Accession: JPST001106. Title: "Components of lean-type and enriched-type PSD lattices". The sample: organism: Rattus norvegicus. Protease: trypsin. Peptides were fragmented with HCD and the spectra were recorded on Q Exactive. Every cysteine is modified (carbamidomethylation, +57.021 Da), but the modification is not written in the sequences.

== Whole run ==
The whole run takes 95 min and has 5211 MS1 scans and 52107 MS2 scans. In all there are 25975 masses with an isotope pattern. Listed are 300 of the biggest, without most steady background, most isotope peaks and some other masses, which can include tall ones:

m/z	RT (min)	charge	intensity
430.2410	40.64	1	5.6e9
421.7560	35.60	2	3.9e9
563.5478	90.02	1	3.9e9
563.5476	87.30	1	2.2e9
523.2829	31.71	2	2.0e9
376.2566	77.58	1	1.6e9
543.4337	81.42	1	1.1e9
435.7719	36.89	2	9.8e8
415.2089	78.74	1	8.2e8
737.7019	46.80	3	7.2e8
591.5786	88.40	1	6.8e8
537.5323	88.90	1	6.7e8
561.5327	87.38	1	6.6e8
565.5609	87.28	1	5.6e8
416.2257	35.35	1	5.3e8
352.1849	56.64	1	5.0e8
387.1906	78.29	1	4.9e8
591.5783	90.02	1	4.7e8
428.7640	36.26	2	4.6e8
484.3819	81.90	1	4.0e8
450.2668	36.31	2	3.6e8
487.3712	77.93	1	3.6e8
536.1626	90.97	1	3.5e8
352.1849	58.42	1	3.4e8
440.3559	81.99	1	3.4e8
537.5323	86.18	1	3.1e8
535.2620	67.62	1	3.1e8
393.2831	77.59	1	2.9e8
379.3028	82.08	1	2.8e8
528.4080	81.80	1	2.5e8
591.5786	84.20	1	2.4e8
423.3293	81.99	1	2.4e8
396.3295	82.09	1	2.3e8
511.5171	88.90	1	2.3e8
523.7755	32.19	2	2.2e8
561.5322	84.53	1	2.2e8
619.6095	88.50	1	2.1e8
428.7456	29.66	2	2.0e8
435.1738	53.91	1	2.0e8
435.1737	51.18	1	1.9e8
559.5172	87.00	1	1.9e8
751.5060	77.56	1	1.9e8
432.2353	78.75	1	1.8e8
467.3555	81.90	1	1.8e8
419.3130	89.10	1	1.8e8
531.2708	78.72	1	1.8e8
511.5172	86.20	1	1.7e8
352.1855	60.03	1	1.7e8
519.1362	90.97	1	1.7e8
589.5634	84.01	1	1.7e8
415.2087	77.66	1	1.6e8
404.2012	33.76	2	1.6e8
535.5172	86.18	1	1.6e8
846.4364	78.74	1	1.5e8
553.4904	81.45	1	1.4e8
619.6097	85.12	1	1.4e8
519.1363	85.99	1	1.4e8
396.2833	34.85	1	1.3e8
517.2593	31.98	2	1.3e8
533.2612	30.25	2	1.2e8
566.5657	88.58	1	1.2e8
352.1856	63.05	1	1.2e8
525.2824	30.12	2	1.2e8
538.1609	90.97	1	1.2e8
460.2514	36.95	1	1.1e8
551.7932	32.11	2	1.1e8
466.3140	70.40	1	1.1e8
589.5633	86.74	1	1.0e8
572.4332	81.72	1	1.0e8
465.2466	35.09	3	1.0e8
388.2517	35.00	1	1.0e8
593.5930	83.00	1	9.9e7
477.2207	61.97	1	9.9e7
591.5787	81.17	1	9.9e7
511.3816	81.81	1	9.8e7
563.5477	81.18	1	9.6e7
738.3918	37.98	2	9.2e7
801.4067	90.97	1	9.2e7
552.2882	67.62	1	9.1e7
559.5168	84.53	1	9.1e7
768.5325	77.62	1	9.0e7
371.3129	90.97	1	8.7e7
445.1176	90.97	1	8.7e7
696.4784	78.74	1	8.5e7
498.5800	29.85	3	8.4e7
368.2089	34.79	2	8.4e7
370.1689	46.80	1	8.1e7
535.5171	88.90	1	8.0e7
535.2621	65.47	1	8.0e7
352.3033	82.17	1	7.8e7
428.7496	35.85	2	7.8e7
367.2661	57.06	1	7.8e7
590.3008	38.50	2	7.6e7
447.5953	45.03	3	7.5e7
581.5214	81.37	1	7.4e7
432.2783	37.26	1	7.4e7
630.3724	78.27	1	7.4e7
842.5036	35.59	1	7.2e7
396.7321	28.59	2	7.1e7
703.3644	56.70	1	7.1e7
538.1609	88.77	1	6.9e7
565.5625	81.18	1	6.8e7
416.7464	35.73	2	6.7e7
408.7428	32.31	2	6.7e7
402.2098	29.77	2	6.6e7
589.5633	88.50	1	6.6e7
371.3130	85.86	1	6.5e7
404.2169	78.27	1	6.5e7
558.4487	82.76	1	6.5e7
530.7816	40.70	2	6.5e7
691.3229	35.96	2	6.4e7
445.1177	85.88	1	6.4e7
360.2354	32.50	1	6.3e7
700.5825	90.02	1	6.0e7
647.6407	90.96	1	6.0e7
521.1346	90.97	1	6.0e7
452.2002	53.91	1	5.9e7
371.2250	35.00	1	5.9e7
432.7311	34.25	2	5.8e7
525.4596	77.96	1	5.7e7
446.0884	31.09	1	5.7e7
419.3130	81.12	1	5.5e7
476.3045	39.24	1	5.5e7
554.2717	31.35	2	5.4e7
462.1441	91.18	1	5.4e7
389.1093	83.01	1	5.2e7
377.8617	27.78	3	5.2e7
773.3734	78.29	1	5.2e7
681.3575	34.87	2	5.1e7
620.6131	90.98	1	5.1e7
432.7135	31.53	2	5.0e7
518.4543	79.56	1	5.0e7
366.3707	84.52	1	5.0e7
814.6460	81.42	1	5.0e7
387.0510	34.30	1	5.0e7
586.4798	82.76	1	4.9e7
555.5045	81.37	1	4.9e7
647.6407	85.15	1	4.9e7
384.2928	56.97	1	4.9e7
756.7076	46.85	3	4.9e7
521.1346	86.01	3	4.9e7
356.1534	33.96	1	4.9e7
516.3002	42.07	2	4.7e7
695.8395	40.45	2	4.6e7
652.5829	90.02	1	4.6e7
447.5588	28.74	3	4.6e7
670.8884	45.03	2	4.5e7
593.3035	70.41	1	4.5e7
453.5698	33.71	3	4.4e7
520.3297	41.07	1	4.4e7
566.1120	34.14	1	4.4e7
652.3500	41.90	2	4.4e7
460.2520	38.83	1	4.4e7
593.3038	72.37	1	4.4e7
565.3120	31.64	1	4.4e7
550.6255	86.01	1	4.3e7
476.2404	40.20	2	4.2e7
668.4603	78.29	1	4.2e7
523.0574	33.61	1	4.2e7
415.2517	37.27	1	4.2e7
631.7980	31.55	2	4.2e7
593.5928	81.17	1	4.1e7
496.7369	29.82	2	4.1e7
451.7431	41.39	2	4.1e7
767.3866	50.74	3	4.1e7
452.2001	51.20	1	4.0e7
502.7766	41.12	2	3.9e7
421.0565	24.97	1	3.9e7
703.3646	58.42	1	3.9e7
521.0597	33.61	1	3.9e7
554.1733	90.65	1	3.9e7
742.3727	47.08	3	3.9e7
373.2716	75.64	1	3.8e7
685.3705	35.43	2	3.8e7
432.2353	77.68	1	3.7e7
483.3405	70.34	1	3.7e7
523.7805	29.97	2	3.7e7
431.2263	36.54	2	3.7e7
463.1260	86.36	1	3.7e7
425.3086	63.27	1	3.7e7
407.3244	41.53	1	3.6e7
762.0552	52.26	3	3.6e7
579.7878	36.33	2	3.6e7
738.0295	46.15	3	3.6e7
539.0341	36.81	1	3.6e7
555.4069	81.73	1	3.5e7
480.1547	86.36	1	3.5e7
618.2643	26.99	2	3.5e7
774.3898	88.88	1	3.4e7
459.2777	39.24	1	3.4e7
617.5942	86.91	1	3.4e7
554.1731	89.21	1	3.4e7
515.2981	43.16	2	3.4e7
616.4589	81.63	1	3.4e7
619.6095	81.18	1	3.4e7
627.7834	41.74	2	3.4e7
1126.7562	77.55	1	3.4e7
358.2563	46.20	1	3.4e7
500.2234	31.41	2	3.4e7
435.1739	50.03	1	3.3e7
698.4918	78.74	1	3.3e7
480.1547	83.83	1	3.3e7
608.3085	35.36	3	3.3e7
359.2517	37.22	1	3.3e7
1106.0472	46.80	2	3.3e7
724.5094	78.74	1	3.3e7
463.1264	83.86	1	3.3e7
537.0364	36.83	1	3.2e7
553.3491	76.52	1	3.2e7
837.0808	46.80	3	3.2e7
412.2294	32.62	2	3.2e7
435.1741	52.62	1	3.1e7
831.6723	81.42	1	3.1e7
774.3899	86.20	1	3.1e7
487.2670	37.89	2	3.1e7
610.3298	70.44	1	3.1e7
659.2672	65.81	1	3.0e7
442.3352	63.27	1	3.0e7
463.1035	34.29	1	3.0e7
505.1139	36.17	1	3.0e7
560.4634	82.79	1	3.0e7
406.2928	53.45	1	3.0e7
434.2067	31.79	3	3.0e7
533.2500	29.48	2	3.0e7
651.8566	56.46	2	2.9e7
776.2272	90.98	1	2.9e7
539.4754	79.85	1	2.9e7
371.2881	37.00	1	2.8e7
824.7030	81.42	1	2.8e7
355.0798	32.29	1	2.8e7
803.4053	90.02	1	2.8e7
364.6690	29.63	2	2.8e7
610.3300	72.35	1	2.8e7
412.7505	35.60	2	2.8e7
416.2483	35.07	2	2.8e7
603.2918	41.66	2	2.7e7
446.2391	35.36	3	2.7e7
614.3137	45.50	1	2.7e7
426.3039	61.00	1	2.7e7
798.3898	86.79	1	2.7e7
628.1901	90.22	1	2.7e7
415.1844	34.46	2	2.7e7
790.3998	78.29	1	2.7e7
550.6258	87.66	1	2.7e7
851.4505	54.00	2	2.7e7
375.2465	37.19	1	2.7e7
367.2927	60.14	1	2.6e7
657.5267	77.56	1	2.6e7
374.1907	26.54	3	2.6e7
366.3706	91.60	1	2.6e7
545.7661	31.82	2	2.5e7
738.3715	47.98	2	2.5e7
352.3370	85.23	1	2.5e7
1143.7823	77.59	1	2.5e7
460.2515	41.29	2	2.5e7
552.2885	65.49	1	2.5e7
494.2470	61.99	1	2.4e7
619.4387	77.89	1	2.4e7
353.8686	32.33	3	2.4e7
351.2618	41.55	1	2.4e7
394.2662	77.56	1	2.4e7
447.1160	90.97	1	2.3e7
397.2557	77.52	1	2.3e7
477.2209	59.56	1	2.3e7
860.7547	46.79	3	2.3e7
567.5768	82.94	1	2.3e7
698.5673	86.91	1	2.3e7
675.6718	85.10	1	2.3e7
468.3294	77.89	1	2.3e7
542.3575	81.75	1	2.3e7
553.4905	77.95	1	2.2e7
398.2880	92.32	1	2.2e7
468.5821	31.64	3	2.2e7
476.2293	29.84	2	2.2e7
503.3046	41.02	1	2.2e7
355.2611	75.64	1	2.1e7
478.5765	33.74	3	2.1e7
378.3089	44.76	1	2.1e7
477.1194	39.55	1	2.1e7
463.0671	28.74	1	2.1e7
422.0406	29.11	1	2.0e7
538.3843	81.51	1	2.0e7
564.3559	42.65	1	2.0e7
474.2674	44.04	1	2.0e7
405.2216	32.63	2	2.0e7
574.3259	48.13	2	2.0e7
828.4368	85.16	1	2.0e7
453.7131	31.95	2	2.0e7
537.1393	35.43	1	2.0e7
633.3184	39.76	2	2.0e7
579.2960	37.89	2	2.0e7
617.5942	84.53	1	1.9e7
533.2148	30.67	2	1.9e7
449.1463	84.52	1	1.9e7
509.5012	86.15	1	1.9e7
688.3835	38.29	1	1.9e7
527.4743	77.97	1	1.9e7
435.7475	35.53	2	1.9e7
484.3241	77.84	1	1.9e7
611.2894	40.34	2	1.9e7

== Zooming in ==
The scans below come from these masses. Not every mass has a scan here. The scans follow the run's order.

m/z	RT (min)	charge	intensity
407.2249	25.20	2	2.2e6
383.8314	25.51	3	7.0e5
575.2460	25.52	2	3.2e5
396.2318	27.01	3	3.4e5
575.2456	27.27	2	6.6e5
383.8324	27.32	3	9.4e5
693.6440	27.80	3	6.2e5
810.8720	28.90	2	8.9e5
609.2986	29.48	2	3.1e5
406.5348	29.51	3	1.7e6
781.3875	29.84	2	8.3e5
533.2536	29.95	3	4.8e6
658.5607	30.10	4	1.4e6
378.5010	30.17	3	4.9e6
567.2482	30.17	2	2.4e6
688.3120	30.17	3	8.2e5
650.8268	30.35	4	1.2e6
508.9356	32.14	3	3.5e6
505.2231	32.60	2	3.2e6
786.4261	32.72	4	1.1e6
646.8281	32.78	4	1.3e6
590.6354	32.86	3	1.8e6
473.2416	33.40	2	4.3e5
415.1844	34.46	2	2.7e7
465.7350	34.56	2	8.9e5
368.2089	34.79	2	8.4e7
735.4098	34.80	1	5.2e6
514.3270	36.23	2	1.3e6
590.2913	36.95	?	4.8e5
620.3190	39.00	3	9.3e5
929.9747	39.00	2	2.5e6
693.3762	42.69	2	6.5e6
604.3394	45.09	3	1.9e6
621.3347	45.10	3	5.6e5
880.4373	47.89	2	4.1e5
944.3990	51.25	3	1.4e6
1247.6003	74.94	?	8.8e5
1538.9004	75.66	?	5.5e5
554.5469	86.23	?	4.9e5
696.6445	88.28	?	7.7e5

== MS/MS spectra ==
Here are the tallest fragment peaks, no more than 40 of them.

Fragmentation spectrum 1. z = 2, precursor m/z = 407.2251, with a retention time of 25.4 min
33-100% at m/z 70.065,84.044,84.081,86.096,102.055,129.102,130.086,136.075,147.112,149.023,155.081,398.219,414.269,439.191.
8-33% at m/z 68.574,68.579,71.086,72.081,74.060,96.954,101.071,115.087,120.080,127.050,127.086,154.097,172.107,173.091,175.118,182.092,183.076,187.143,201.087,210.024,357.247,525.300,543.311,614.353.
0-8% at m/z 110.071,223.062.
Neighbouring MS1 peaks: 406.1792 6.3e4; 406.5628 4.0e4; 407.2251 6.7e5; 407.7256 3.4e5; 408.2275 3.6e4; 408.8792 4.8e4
Proposed sequence: QAAEGPLK
Certainty: confident
Fragment annotation: {"70.07": "P immonium", "84.04": "E-H2O immonium", "84.08": "K-NH3 immonium", "86.10": "L/I immonium", "101.07": "a1", "102.06": "E immonium", "127.09": "int GP-CO", "129.10": "y1-H2O", "130.09": "y1-NH3", "147.11": "y1", "155.08": "int GP", "172.11": "a2", "173.09": "int AE-CO", "182.09": "b2-H2O", "183.08": "b2-NH3", "201.09": "int AE", "357.25": "y3", "398.22": "precursor-H2O 2+", "414.27": "y4", "439.19": "b5-H2O", "525.30": "y5-H2O", "543.31": "y5", "614.35": "y6"}

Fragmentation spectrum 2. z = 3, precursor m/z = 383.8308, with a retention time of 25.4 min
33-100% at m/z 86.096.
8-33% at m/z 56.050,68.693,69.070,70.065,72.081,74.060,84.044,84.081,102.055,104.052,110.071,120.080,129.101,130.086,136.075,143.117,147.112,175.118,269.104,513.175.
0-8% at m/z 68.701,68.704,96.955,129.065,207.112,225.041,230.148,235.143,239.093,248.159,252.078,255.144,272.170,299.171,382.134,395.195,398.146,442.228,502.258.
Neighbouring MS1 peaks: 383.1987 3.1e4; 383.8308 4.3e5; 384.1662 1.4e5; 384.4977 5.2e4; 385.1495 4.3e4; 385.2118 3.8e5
Proposed sequence: MHEDIEM[+15.9949]TK
Certainty: probable
Fragment annotation: {"74.06": "y1 2+", "84.04": "E-H2O immonium", "84.08": "K-NH3 immonium", "86.10": "L/I immonium", "102.06": "E immonium", "104.05": "M immonium", "110.07": "H immonium", "129.10": "y1-H2O", "130.09": "y1-NH3", "147.11": "y1", "230.15": "y2-H2O", "248.16": "y2", "269.10": "b2", "382.13": "int HED", "395.20": "y3", "398.15": "b3", "513.18": "b4"}

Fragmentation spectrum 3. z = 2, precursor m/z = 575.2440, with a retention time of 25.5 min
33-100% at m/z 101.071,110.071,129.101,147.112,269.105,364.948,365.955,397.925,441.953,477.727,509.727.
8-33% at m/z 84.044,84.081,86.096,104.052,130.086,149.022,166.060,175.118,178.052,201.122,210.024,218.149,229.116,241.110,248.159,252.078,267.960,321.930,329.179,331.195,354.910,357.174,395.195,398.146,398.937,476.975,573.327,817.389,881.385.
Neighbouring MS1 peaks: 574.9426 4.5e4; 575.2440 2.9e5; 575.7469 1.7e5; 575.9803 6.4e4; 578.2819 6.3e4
The same neutral mass as scan 2, at another charge and at about the same time. Shared peaks include that scan's b2, b3, y1, y2 and y3.
Proposed sequence: MHEDIEM[+15.9949]TK
Certainty: confident
Fragment annotation: {"84.04": "E-H2O immonium", "84.08": "K-NH3 immonium", "86.10": "L/I immonium", "104.05": "M immonium", "110.07": "H immonium", "129.10": "y1-H2O", "130.09": "y1-NH3", "147.11": "y1", "241.11": "a2", "248.16": "y2", "269.11": "b2", "331.20": "y3-CH4SO", "395.20": "y3", "398.15": "b3", "477.73": "y8-CH4SO 2+", "509.73": "y8 2+", "817.39": "y7-CH4SO", "881.39": "y7"}

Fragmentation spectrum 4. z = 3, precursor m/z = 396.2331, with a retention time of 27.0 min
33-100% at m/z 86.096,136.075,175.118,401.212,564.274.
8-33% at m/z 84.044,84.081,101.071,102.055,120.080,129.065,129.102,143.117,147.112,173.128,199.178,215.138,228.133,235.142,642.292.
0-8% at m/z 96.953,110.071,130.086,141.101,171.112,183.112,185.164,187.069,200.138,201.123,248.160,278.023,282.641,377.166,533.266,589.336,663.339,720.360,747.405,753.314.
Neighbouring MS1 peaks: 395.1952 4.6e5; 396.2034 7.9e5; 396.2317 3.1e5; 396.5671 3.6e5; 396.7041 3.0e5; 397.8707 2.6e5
Proposed sequence: ILVNSASAQKR
Certainty: probable
Fragment annotation: {"84.04": "Q-NH3 immonium", "84.08": "K-NH3 immonium", "86.10": "L/I immonium", "101.07": "Q immonium", "175.12": "y1", "199.18": "a2", "589.34": "y5", "747.41": "y7"}

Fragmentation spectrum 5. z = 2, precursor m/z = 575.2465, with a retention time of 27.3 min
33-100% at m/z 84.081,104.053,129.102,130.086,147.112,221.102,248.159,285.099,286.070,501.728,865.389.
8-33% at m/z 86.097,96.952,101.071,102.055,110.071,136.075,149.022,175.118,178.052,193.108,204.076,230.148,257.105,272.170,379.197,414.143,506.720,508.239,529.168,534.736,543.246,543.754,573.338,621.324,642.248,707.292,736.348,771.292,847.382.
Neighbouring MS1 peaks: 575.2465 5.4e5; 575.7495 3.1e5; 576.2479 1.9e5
Proposed sequence: M[+15.9949]HEDIEMTK
Certainty: confident
Fragment annotation: {"84.08": "K-NH3 immonium", "86.10": "L/I immonium", "102.06": "E immonium", "104.05": "M immonium", "110.07": "H immonium", "129.10": "y1-H2O", "130.09": "y1-NH3", "147.11": "y1", "221.10": "b2-CH4SO", "230.15": "y2-H2O", "248.16": "y2", "257.11": "a2", "285.10": "b2", "379.20": "y3", "414.14": "b3", "501.73": "y8 2+", "508.24": "y4", "529.17": "b4", "543.25": "precursor-CH4SO 2+", "621.32": "y5", "642.25": "b5", "707.29": "b6-CH4SO", "736.35": "y6", "771.29": "b6", "847.38": "y7-H2O", "865.39": "y7"}

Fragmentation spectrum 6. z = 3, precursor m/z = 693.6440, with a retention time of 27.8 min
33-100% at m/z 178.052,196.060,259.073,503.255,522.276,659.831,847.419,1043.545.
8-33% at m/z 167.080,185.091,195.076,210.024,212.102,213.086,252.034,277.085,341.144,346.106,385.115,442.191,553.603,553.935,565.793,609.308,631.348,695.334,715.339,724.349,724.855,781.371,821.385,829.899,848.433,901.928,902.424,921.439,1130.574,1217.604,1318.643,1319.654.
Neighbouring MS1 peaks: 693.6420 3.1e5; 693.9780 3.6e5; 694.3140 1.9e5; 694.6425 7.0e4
Proposed sequence: EM[+15.9949]SGPNETSSPVSEKPSGSR
Certainty: confident
Fragment annotation: {"167.08": "int SP-H2O", "185.09": "int SP", "212.10": "int PN", "213.09": "b2-CH4SO", "259.07": "b2-H2O", "277.09": "b2", "341.14": "int PNE", "346.11": "b3-H2O", "442.19": "int PNET", "503.26": "y5", "522.28": "y10 2+", "565.79": "y11 2+", "609.31": "y12 2+", "631.35": "y6", "659.83": "y13 2+", "715.34": "y14-H2O 2+", "724.35": "y14 2+", "724.86": "y14 2+ 13C", "781.37": "y15 2+", "821.39": "y16-NH3 2+", "829.90": "y16 2+", "847.42": "y8", "901.93": "y18 2+", "902.42": "y18 2+ 13C", "1043.55": "y10", "1130.57": "y11", "1217.60": "y12", "1318.64": "y13", "1319.65": "y13 13C"}

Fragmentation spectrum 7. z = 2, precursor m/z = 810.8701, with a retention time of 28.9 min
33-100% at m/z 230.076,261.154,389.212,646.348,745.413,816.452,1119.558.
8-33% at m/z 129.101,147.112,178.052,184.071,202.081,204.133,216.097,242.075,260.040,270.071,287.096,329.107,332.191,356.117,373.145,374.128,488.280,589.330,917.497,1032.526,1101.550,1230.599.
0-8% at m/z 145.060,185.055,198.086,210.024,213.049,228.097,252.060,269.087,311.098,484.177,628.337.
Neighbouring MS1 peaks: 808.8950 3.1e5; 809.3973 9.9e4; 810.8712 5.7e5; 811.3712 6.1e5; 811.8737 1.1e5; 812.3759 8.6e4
Proposed sequence: NDGSQSDTAVGTVGAGGK
Certainty: confident
Fragment annotation: {"129.10": "y1-H2O", "145.06": "int GS", "147.11": "y1", "198.09": "int SQ-H2O", "202.08": "a2", "204.13": "y2", "213.05": "b2-NH3", "216.10": "int SQ", "230.08": "b2", "261.15": "y3", "269.09": "b3-H2O", "270.07": "b3-NH3", "287.10": "b3", "332.19": "y4", "356.12": "b4-H2O", "374.13": "b4", "389.21": "y5", "484.18": "b5-H2O", "488.28": "y6", "589.33": "y7", "628.34": "y8-H2O", "646.35": "y8", "745.41": "y9", "816.45": "y10", "917.50": "y11", "1032.53": "y12", "1101.55": "y13-H2O", "1119.56": "y13", "1230.60": "y14-NH3"}

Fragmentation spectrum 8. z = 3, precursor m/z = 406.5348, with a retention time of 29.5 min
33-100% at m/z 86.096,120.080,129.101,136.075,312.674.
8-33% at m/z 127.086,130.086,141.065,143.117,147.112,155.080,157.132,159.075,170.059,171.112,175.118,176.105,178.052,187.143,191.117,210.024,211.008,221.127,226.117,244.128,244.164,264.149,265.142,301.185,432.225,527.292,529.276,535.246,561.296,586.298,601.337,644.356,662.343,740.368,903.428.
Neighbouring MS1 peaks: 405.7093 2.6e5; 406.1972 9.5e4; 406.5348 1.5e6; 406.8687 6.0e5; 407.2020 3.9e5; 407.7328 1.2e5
Proposed sequence: ADKYGPGPMGPK
Certainty: confident
Fragment annotation: {"129.10": "y1-H2O", "130.09": "y1-NH3", "136.08": "Y immonium", "147.11": "y1", "159.08": "a2", "244.16": "y2", "265.14": "y5 2+", "301.19": "y3", "432.23": "y4", "529.28": "y5", "535.25": "b5", "586.30": "y6", "740.37": "y8", "903.43": "y9"}

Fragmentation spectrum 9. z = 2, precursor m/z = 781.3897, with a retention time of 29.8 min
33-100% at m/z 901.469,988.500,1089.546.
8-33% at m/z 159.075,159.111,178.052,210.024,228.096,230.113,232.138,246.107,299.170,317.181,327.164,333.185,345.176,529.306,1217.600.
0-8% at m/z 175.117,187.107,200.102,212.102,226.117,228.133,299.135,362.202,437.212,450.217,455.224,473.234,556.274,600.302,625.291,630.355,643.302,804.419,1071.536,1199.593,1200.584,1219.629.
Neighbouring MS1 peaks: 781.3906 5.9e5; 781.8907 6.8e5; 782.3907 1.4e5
Proposed sequence: TGSVQTSPSSTPVTGR
Certainty: confident
Fragment annotation: {"159.08": "b2", "159.11": "int SV-CO", "175.12": "y1", "187.11": "int SV", "212.10": "int QT-H2O", "228.10": "b3-H2O", "228.13": "int VQ", "230.11": "int QT", "232.14": "y2", "246.11": "b3", "317.18": "a4", "327.16": "b4-H2O", "333.19": "y3", "345.18": "b4", "455.22": "b5-H2O", "473.23": "b5", "529.31": "y5", "556.27": "b6-H2O", "600.30": "y12-H2O 2+", "630.36": "y6", "643.30": "b7-H2O", "804.42": "y8", "901.47": "y9", "988.50": "y10", "1071.54": "y11-H2O", "1089.55": "y11", "1199.59": "y12-H2O", "1200.58": "y12-NH3", "1217.60": "y12"}

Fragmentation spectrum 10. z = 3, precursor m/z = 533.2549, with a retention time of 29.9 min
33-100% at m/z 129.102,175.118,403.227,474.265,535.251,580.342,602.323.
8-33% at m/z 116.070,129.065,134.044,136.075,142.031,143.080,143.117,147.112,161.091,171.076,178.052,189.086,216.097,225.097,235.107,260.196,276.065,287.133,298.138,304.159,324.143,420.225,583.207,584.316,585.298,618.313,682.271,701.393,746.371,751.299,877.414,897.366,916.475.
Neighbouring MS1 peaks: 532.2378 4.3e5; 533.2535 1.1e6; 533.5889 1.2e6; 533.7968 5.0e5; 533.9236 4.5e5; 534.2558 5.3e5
Proposed sequence: TNDDHVSQVQAVER
Certainty: confident
Fragment annotation: {"175.12": "y1", "216.10": "b2", "287.13": "y2-NH3", "304.16": "y2", "403.23": "y3", "474.27": "y4", "583.21": "b5", "584.32": "y5-H2O", "585.30": "y5-NH3", "602.32": "y5", "682.27": "b6", "701.39": "y6", "751.30": "b7-H2O", "897.37": "b8", "916.48": "y8"}

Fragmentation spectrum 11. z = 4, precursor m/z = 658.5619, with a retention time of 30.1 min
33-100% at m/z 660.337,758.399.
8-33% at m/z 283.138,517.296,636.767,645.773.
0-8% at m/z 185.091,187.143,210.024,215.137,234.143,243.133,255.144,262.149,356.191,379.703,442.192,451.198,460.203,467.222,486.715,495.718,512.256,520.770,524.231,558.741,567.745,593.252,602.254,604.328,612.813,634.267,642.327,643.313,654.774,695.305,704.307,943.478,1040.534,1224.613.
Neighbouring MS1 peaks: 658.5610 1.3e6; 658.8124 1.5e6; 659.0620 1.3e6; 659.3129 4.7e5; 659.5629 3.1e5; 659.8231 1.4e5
Proposed sequence: GSHAHSGPTSAGSSSVPSPGQPGSPSVSK
Certainty: probable
Fragment annotation: {"185.09": "int PS", "234.14": "y2", "283.14": "int PGQ", "379.70": "y8 2+", "451.20": "b10-H2O 2+", "460.20": "b10 2+", "467.22": "int PSPGQ", "486.72": "b11-H2O 2+", "495.72": "b11 2+", "512.26": "y11-NH3 2+", "517.30": "y5", "520.77": "y11 2+", "524.23": "b12 2+", "558.74": "b13-H2O 2+", "567.75": "b13 2+", "602.25": "b14-H2O 2+", "604.33": "y6", "612.81": "y13 2+", "634.27": "b7", "645.77": "b15-H2O 2+", "654.77": "b15 2+", "695.31": "b16-H2O 2+", "704.31": "b16 2+", "758.40": "y8", "943.48": "y10", "1040.53": "y11", "1224.61": "y13"}

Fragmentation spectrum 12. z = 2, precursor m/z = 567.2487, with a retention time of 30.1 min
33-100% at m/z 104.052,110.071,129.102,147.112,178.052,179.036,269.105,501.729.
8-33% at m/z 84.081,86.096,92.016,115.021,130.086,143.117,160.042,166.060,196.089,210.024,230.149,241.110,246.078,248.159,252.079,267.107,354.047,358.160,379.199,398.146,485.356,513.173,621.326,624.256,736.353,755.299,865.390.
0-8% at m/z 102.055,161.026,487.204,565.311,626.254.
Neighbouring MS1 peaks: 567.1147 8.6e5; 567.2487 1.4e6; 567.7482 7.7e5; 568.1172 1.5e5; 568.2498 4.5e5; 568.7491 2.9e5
Against scan 2, the neutral mass is about 15.99 Da lighter. The peaks in common include scan 2's b2, b3, b4, y1 and y2. Moved by the same mass: scan 2's y3 to 379.20.
Proposed sequence: MHEDIEMTK
Certainty: confident
Fragment annotation: {"84.08": "K-NH3 immonium", "86.10": "L/I immonium", "102.06": "E immonium", "104.05": "M immonium", "110.07": "H immonium", "129.10": "y1-H2O", "130.09": "y1-NH3", "147.11": "y1", "230.15": "y2-H2O", "241.11": "a2", "248.16": "y2", "267.11": "int HE", "269.11": "b2", "358.16": "int EDI", "379.20": "y3", "398.15": "b3", "487.20": "int EDIE", "501.73": "y8 2+", "513.17": "b4", "621.33": "y5", "626.25": "b5", "736.35": "y6", "755.30": "b6", "865.39": "y7"}

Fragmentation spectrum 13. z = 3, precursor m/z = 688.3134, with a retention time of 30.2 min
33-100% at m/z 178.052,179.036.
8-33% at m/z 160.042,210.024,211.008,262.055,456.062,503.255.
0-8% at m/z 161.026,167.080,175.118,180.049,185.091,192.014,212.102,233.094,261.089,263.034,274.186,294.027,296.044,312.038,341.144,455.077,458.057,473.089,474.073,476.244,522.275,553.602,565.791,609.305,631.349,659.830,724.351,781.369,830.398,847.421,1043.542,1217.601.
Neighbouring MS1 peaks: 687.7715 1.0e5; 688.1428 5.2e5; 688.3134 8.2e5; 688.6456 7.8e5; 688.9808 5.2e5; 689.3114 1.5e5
Relative to scan 6, the neutral mass is about 15.99 Da lighter. The peaks in common include scan 6's y10, y10 2+, y11 2+, y12, y12 2+, y13 2+, y14 2+ and y15 2+. Moved by the same mass: that scan's b2 to 261.09.
Proposed sequence: EMSGPNETSSPVSEKPSGSR
Certainty: confident
Fragment annotation: {"175.12": "y1", "233.09": "a2", "261.09": "b2", "341.14": "int PNE", "503.26": "y5", "522.28": "y10 2+", "565.79": "y11 2+", "609.31": "y12 2+", "631.35": "y6", "659.83": "y13 2+", "724.35": "y14 2+", "781.37": "y15 2+", "830.40": "y8-NH3", "847.42": "y8", "1043.54": "y10", "1217.60": "y12"}

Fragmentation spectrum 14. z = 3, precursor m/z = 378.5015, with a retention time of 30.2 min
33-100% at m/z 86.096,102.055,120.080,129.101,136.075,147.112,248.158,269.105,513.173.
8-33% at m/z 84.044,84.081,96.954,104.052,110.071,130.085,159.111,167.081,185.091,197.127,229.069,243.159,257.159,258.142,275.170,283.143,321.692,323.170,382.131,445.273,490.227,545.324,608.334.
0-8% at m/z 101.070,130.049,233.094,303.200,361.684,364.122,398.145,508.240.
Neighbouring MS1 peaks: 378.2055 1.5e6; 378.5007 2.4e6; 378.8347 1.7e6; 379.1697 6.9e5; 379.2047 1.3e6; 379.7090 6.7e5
Same neutral mass as scan 12, in a different charge state and at about the same time. The peaks in common include that scan's b2, b3, b4, y1 and y2.
Proposed sequence: MHEDIEMTK
Certainty: confident
Fragment annotation: {"84.04": "E-H2O immonium", "84.08": "K-NH3 immonium", "86.10": "L/I immonium", "102.06": "E immonium", "104.05": "M immonium", "110.07": "H immonium", "129.10": "y1-H2O", "130.09": "y1-NH3", "147.11": "y1", "248.16": "y2", "269.11": "b2", "364.12": "int HED-H2O", "382.13": "int HED", "398.15": "b3", "490.23": "y4-H2O", "508.24": "y4", "513.17": "b4"}

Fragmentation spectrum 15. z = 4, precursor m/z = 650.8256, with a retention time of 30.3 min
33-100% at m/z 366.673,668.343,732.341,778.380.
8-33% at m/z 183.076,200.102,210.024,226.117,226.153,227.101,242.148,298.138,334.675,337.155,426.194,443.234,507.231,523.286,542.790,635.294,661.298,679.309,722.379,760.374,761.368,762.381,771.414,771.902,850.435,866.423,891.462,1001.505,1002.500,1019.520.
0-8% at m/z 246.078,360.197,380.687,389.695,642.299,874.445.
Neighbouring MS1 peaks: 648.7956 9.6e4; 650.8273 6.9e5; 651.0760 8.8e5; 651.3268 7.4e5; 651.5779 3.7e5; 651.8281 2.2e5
Proposed sequence: QAHSGPTVLQPKPEAQAQPQM[+15.9949]QGR
Certainty: probable
Fragment annotation: {"183.08": "b2-NH3", "200.10": "b2", "226.12": "int QP", "226.15": "int PK", "227.10": "int PE", "242.15": "int LQ", "298.14": "int PEA", "334.68": "y6-CH4SO 2+", "360.20": "y3", "366.67": "y6 2+", "380.69": "b8-H2O 2+", "389.70": "b8 2+", "426.19": "int PEAQ", "443.23": "y4-CH4SO", "507.23": "y4", "523.29": "int PKPEA", "635.29": "y5", "661.30": "b7-H2O", "668.34": "y6-CH4SO", "679.31": "b7", "732.34": "y6", "760.37": "b8-H2O", "778.38": "b8", "891.46": "b9", "1001.51": "b10-H2O", "1002.50": "b10-NH3", "1019.52": "b10"}

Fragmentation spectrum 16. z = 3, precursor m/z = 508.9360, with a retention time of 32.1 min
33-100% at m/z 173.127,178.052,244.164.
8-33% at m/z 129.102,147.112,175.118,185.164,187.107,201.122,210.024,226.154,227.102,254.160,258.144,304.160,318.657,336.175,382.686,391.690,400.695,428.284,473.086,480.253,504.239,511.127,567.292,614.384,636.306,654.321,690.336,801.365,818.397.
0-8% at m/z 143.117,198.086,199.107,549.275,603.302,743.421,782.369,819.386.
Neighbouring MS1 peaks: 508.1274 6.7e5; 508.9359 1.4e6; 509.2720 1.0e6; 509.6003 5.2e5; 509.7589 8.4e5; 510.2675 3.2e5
Proposed sequence: PRPESSQESVALPK
Certainty: confident
Fragment annotation: {"129.10": "y1-H2O", "147.11": "y1", "226.15": "y2-H2O", "244.16": "y2", "254.16": "b2", "258.14": "int SVA", "318.66": "b6-H2O 2+", "382.69": "b7-H2O 2+", "391.69": "b7 2+", "428.28": "y4", "480.25": "b4", "549.28": "b5-H2O", "567.29": "b5", "614.38": "y6", "636.31": "b6-H2O", "654.32": "b6", "743.42": "y7", "782.37": "b7"}

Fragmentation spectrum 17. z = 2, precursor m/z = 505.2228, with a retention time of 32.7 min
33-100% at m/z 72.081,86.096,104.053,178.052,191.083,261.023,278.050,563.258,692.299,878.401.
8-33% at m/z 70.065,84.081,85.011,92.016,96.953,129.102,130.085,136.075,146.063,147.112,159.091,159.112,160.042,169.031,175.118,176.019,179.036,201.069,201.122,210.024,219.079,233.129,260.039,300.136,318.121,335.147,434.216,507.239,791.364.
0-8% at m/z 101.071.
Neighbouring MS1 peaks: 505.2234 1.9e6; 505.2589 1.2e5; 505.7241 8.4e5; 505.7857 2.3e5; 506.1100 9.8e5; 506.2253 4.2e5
Proposed sequence: MSVEEVCR
Certainty: confident
Fragment annotation: {"72.08": "V immonium", "104.05": "M immonium", "175.12": "y1", "191.08": "a2", "201.07": "b2-H2O", "219.08": "b2", "300.14": "b3-H2O", "318.12": "y2-NH3", "335.15": "y2", "434.22": "y3", "563.26": "y4", "692.30": "y5", "791.36": "y6", "878.40": "y7"}

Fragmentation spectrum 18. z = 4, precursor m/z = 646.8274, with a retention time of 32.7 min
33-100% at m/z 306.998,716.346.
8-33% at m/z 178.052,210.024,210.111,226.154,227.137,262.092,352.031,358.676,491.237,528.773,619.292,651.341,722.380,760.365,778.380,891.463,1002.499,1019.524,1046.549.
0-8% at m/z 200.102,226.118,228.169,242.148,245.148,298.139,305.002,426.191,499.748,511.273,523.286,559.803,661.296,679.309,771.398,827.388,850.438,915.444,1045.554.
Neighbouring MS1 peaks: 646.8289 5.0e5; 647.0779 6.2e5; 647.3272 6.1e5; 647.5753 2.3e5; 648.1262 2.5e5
Compared with scan 15, the neutral mass is about 15.99 Da lighter. Shared peaks include scan 15's b2, b7, b8, b9 and b10. Shifted by that mass, divided by the ion's charge: that scan's y4 to 491.24, y5 to 619.29, y6 to 716.35, y6 2+ to 358.68.
Proposed sequence: QAHSGPTVLQPKPEAQAQPQMQGR
Certainty: probable
Fragment annotation: {"200.10": "b2", "226.12": "int QP", "226.15": "int PK", "242.15": "int LQ", "298.14": "int PEA", "358.68": "y6 2+", "491.24": "y4", "523.29": "int PKPEA", "619.29": "y5", "651.34": "int PKPEAQ", "661.30": "b7-H2O", "679.31": "b7", "716.35": "y6", "760.37": "b8-H2O", "771.40": "b15 2+", "778.38": "b8", "827.39": "y7-NH3", "891.46": "b9", "915.44": "y8", "1002.50": "b10-NH3", "1019.52": "b10"}

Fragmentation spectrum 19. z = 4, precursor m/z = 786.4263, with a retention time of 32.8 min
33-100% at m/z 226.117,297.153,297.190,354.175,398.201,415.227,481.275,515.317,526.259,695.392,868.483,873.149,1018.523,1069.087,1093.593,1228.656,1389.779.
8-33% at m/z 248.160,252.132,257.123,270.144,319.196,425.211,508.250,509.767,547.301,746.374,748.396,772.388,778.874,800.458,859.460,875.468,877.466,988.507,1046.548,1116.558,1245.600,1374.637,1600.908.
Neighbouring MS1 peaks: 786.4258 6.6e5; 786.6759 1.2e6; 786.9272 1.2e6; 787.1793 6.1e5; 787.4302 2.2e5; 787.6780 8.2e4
Proposed sequence: TPAQQPGPTKPSPQQPIPAKPQPQQPVATK
Certainty: probable
Fragment annotation: {"226.12": "int QP", "248.16": "y2", "252.13": "b3-H2O", "257.12": "int QQ", "270.14": "b3", "297.15": "int PAQ", "297.19": "int PAK", "319.20": "y3", "354.18": "int QQP", "398.20": "b4", "425.21": "int PAQQ", "481.28": "int PGPTK", "508.25": "b5-H2O", "515.32": "y5", "526.26": "b5", "547.30": "y10 2+", "695.39": "y13 2+", "772.39": "b15 2+", "800.46": "y15 2+", "868.48": "y8", "873.15": "y25 3+", "877.47": "b17 2+", "988.51": "b10-H2O", "1069.09": "y20 2+", "1093.59": "y10", "1389.78": "y13"}

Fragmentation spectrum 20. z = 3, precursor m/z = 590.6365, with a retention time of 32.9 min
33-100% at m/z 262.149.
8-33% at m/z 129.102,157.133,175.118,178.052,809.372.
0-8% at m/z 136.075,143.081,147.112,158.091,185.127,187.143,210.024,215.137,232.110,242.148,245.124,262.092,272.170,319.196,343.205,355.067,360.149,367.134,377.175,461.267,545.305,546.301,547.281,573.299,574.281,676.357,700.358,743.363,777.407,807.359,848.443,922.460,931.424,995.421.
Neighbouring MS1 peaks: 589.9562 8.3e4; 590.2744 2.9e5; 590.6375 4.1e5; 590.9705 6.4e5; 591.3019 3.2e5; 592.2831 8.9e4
Proposed sequence: AALAHSEEIATSQAAATK
Certainty: probable
Fragment annotation: {"129.10": "y1-H2O", "143.08": "b2", "147.11": "y1", "319.20": "y3", "461.27": "y5", "676.36": "y7", "777.41": "y8", "809.37": "b8", "848.44": "y9", "922.46": "b9"}
Probably mixed in: ALGMDM[+15.9949]TTAPR, 2+, precursor 590.28. Ions: y1 175.12, b2 185.13, b3 242.15, y2 272.17, y3 343.21, y5 545.31, y7 807.36, y9 995.42

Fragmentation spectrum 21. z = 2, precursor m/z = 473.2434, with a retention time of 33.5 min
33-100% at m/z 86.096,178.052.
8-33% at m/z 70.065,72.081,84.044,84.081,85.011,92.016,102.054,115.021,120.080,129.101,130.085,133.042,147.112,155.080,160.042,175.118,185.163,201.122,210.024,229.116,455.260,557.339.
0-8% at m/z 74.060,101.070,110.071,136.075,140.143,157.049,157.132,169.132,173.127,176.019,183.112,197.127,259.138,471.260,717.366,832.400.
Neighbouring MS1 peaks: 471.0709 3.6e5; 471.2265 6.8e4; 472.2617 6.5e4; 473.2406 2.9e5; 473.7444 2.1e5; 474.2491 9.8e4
Proposed sequence: IDCPTLAR
Certainty: confident
Fragment annotation: {"70.07": "P immonium", "74.06": "T immonium", "86.10": "L/I immonium", "133.04": "C(cam) immonium", "175.12": "y1", "201.12": "a2", "229.12": "b2", "557.34": "y5", "717.37": "y6", "832.40": "y7"}

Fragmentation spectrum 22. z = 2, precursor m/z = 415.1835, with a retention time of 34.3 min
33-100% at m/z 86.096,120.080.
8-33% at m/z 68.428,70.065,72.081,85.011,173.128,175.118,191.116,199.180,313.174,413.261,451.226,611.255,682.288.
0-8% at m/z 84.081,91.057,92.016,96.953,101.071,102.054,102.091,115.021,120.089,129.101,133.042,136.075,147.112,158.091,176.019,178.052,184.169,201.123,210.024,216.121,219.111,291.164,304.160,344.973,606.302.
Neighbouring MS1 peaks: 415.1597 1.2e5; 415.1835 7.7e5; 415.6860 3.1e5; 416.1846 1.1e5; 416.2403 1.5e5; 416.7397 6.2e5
Proposed sequence: unidentified

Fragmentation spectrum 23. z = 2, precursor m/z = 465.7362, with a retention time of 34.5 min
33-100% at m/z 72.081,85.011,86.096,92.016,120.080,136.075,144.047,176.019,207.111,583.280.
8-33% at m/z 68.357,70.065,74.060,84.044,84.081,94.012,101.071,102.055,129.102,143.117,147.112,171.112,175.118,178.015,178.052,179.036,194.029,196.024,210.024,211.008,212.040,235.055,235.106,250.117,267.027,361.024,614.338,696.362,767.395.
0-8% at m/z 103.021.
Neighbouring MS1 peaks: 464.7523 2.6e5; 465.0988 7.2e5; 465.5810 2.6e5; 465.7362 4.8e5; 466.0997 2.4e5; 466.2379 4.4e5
Proposed sequence: YAIGSYTR
Certainty: confident
Fragment annotation: {"74.06": "T immonium", "86.10": "L/I immonium", "136.08": "Y immonium", "175.12": "y1", "207.11": "a2", "235.11": "b2", "583.28": "y5", "696.36": "y6", "767.40": "y7"}

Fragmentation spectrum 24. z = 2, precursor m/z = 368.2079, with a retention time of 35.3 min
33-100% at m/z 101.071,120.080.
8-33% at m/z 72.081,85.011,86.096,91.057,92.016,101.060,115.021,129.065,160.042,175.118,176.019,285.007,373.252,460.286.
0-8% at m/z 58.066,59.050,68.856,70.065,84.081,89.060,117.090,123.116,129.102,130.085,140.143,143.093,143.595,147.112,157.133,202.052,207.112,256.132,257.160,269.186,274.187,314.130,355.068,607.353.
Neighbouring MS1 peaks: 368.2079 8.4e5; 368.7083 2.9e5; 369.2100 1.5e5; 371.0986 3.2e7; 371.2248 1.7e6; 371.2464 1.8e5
Proposed sequence: GAFSVVR
Certainty: confident
Fragment annotation: {"72.08": "V immonium", "101.07": "a2", "120.08": "F immonium", "129.07": "b2", "175.12": "y1", "257.16": "y2-NH3", "274.19": "y2", "373.25": "y3", "460.29": "y4", "607.35": "y5"}

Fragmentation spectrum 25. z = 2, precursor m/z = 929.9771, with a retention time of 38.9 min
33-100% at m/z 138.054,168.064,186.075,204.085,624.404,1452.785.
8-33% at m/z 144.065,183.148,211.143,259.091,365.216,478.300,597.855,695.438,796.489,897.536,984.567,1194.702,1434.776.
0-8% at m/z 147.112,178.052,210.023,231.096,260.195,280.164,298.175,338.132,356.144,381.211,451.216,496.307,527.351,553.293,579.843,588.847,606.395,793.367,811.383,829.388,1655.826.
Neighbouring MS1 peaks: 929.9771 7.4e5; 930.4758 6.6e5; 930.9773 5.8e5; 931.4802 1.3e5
Proposed sequence: EEPLSTTAPPAVIK with O-linked sugar of composition HexNAc2 (+406.159 Da); the site is not settled
Certainty: probable
Fragment annotation: {"138.05": "HexNAc fragment", "144.07": "HexNAc fragment", "147.11": "y1", "168.06": "HexNAc-2H2O", "183.15": "int PL-CO", "186.08": "HexNAc-H2O", "204.09": "HexNAc", "211.14": "int PL", "231.10": "a2", "259.09": "b2", "260.20": "y2", "280.16": "int PLS-H2O", "298.18": "int PLS", "338.13": "b3-H2O", "356.14": "b3", "365.22": "int PPAV", "451.22": "b4-H2O", "478.30": "int PPAVI", "527.35": "y5", "588.85": "y12-H2O 2+", "597.86": "y12 2+", "624.40": "y6", "695.44": "y7", "796.49": "y8", "811.38": "b8-H2O", "829.39": "b8", "897.54": "y9", "984.57": "y10", "1194.70": "y12", "1452.79": "Y0"}

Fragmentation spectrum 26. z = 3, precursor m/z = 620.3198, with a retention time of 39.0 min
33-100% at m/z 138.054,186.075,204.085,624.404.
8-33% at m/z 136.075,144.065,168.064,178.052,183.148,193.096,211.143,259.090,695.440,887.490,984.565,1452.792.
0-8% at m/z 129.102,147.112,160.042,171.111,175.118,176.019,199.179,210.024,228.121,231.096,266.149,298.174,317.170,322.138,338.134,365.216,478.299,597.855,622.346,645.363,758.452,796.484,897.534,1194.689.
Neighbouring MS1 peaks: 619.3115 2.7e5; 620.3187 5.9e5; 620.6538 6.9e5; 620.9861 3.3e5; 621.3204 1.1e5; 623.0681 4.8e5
Proposed sequence: EEPLSTTAPPAVIK with O-linked sugar of composition HexNAc2 (+406.159 Da) (unlocalised)
Certainty: probable
Fragment annotation: {"129.10": "y1-H2O", "138.05": "HexNAc fragment", "144.07": "HexNAc fragment", "147.11": "y1", "168.06": "HexNAc-2H2O", "171.11": "int AV", "183.15": "int PL-CO", "186.08": "HexNAc-H2O", "204.09": "HexNAc", "211.14": "int PL", "231.10": "a2", "259.09": "b2", "266.15": "int APP", "298.17": "int PLS", "338.13": "b3-H2O", "365.22": "int PPAV", "478.30": "int PPAVI", "597.86": "y12 2+", "624.40": "y6", "695.44": "y7", "796.48": "y8", "897.53": "y9", "984.57": "y10", "1452.79": "Y0"}

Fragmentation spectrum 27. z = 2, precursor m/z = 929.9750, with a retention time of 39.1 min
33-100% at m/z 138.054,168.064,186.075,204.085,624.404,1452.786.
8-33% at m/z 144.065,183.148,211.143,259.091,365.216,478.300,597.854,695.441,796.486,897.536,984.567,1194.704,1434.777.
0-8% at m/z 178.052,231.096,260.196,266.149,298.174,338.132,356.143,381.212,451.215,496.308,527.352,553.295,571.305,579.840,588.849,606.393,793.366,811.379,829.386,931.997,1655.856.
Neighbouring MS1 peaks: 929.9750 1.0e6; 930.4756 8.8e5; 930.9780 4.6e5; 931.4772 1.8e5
Proposed sequence: EEPLSTTAPPAVIK, carrying O-linked sugar of composition HexNAc2 (+406.159 Da) at an undetermined site
Certainty: probable
Fragment annotation: {"138.05": "HexNAc fragment", "144.07": "HexNAc fragment", "168.06": "HexNAc-2H2O", "183.15": "int PL-CO", "186.08": "HexNAc-H2O", "204.09": "HexNAc", "211.14": "int PL", "231.10": "a2", "259.09": "b2", "260.20": "y2", "266.15": "int APP", "298.17": "int PLS", "338.13": "b3-H2O", "356.14": "b3", "365.22": "int PPAV", "451.22": "b4-H2O", "478.30": "int PPAVI", "527.35": "y5", "571.31": "int PLSTTA", "588.85": "y12-H2O 2+", "597.85": "y12 2+", "624.40": "y6", "695.44": "y7", "796.49": "y8", "811.38": "b8-H2O", "829.39": "b8", "897.54": "y9", "984.57": "y10", "1194.70": "y12", "1452.79": "Y0", "1655.86": "Y1"}

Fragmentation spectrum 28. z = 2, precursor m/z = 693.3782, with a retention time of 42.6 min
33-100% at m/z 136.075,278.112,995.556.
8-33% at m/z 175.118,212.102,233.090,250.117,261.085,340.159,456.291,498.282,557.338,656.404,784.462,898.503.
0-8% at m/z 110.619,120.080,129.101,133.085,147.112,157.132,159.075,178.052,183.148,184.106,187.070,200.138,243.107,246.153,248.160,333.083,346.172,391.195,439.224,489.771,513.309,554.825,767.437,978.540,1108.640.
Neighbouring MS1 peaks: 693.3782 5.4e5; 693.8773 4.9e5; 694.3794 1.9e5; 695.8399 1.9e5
Proposed sequence: YNLPNQVTPLAR
Certainty: confident
Fragment annotation: {"136.08": "Y immonium", "175.12": "y1", "184.11": "int PN-CO", "212.10": "int PN", "243.11": "int NQ", "246.15": "y2", "250.12": "a2", "261.09": "b2-NH3", "278.11": "b2", "340.16": "int PNQ", "391.20": "b3", "439.22": "int NLPN", "456.29": "y4", "489.77": "y9-NH3 2+", "498.28": "y9 2+", "554.83": "y10 2+", "557.34": "y5", "656.40": "y6", "767.44": "y7-NH3", "784.46": "y7", "898.50": "y8", "995.56": "y9", "1108.64": "y10"}

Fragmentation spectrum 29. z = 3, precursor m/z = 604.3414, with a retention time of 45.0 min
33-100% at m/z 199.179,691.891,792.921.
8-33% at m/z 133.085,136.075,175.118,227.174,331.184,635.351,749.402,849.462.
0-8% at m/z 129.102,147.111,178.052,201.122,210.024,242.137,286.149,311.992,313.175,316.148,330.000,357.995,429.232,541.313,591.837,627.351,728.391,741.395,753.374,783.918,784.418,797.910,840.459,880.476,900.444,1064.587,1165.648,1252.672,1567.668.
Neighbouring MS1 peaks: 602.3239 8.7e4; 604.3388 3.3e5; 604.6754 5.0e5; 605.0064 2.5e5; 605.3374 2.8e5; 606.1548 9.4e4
Proposed sequence: LLSDISTALRNPNIQR
Certainty: confident
Fragment annotation: {"175.12": "y1", "199.18": "a2", "201.12": "int LS", "227.17": "b2", "286.15": "y2-NH3", "316.15": "int LSD", "429.23": "b4", "541.31": "y9 2+", "591.84": "y10 2+", "627.35": "y5", "635.35": "y11 2+", "691.89": "y12 2+", "741.40": "y6", "749.40": "y13 2+", "783.92": "y14-H2O 2+", "784.42": "y14-H2O 2+ 13C", "792.92": "y14 2+", "840.46": "y15-H2O 2+", "849.46": "y15 2+", "880.48": "y7-NH3", "1064.59": "y9-NH3", "1252.67": "y11-NH3"}

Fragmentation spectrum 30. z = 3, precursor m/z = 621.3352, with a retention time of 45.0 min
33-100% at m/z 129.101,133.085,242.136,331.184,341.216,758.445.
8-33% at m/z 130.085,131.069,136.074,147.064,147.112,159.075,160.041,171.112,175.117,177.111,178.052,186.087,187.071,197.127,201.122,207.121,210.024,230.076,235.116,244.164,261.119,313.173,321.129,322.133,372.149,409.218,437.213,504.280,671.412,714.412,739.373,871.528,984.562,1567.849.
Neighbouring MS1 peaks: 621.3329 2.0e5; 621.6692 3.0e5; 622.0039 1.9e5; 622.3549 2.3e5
Proposed sequence: IGELHPSLAETPLYPPK
Certainty: probable
Fragment annotation: {"129.10": "y1-H2O", "130.09": "y1-NH3", "136.07": "Y immonium", "147.11": "y1", "171.11": "b2", "244.16": "y2", "341.22": "y3", "437.21": "int GELH", "504.28": "y4", "714.41": "y6"}

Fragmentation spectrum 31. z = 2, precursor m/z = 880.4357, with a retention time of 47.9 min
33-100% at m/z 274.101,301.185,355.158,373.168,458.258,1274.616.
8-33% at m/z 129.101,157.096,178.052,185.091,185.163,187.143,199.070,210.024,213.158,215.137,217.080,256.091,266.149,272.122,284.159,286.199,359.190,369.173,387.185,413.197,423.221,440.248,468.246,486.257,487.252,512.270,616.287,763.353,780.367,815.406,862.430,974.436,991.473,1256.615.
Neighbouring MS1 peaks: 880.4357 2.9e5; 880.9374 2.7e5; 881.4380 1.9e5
Proposed sequence: VGDTIPSVEVFEGEPGK
Certainty: confident
Fragment annotation: {"129.10": "a2", "157.10": "b2", "185.09": "int PS", "187.14": "int TI-CO", "199.07": "int DT-H2O", "215.14": "int TI", "217.08": "int DT", "256.09": "int GDT-H2O", "272.12": "b3", "274.10": "int GDT", "284.16": "y3-NH3", "301.19": "y3", "355.16": "b4-H2O", "373.17": "b4", "387.19": "int GDTI", "413.20": "y4-NH3", "458.26": "a5", "468.25": "b5-H2O", "486.26": "b5", "487.25": "y5", "512.27": "int PSVEV", "616.29": "y6", "763.35": "y7", "862.43": "y8", "974.44": "y9-NH3", "991.47": "y9", "1256.62": "y12-H2O", "1274.62": "y12"}

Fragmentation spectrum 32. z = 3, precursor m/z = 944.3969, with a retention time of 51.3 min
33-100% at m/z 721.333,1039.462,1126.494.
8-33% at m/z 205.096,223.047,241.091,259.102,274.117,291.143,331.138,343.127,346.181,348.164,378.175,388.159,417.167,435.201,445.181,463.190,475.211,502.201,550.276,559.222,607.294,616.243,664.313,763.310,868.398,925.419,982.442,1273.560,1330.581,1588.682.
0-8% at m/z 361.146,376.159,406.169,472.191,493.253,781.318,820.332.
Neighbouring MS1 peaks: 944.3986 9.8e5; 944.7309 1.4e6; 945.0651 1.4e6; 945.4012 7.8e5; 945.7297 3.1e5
Proposed sequence: not identified

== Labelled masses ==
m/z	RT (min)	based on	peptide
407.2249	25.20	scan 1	QAAEGPLK
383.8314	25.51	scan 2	MHEDIEM[+15.9949]TK
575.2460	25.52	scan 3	MHEDIEM[+15.9949]TK
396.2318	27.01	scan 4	ILVNSASAQKR
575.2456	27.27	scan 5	M[+15.9949]HEDIEMTK
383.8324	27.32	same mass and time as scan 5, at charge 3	M[+15.9949]HEDIEMTK
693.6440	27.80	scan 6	EM[+15.9949]SGPNETSSPVSEKPSGSR
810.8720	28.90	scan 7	NDGSQSDTAVGTVGAGGK
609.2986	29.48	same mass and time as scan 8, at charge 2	ADKYGPGPMGPK
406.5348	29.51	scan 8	ADKYGPGPMGPK
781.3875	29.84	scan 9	TGSVQTSPSSTPVTGR
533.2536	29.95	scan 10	TNDDHVSQVQAVER
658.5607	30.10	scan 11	GSHAHSGPTSAGSSSVPSPGQPGSPSVSK
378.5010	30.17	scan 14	MHEDIEMTK
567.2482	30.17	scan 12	MHEDIEMTK
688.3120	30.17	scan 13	EMSGPNETSSPVSEKPSGSR
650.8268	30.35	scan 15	QAHSGPTVLQPKPEAQAQPQM[+15.9949]QGR
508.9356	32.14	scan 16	PRPESSQESVALPK
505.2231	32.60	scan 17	MSVEEVCR
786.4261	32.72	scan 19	TPAQQPGPTKPSPQQPIPAKPQPQQPVATK
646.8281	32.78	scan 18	QAHSGPTVLQPKPEAQAQPQMQGR
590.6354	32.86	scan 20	AALAHSEEIATSQAAATK
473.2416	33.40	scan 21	IDCPTLAR
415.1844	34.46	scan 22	unlabelled
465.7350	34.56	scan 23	YAIGSYTR
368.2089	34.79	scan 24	GAFSVVR
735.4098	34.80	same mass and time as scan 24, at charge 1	GAFSVVR
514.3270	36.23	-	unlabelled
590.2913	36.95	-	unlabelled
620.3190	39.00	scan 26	EEPLSTTAPPAVIK with O-linked sugar of composition HexNAc2 (+406.159 Da); the site is not settled
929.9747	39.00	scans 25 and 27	EEPLSTTAPPAVIK with O-linked sugar of composition HexNAc2 (+406.159 Da); the site is not settled
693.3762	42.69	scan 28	YNLPNQVTPLAR
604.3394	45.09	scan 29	LLSDISTALRNPNIQR
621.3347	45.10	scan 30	IGELHPSLAETPLYPPK
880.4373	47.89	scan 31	VGDTIPSVEVFEGEPGK
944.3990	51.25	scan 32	unlabelled
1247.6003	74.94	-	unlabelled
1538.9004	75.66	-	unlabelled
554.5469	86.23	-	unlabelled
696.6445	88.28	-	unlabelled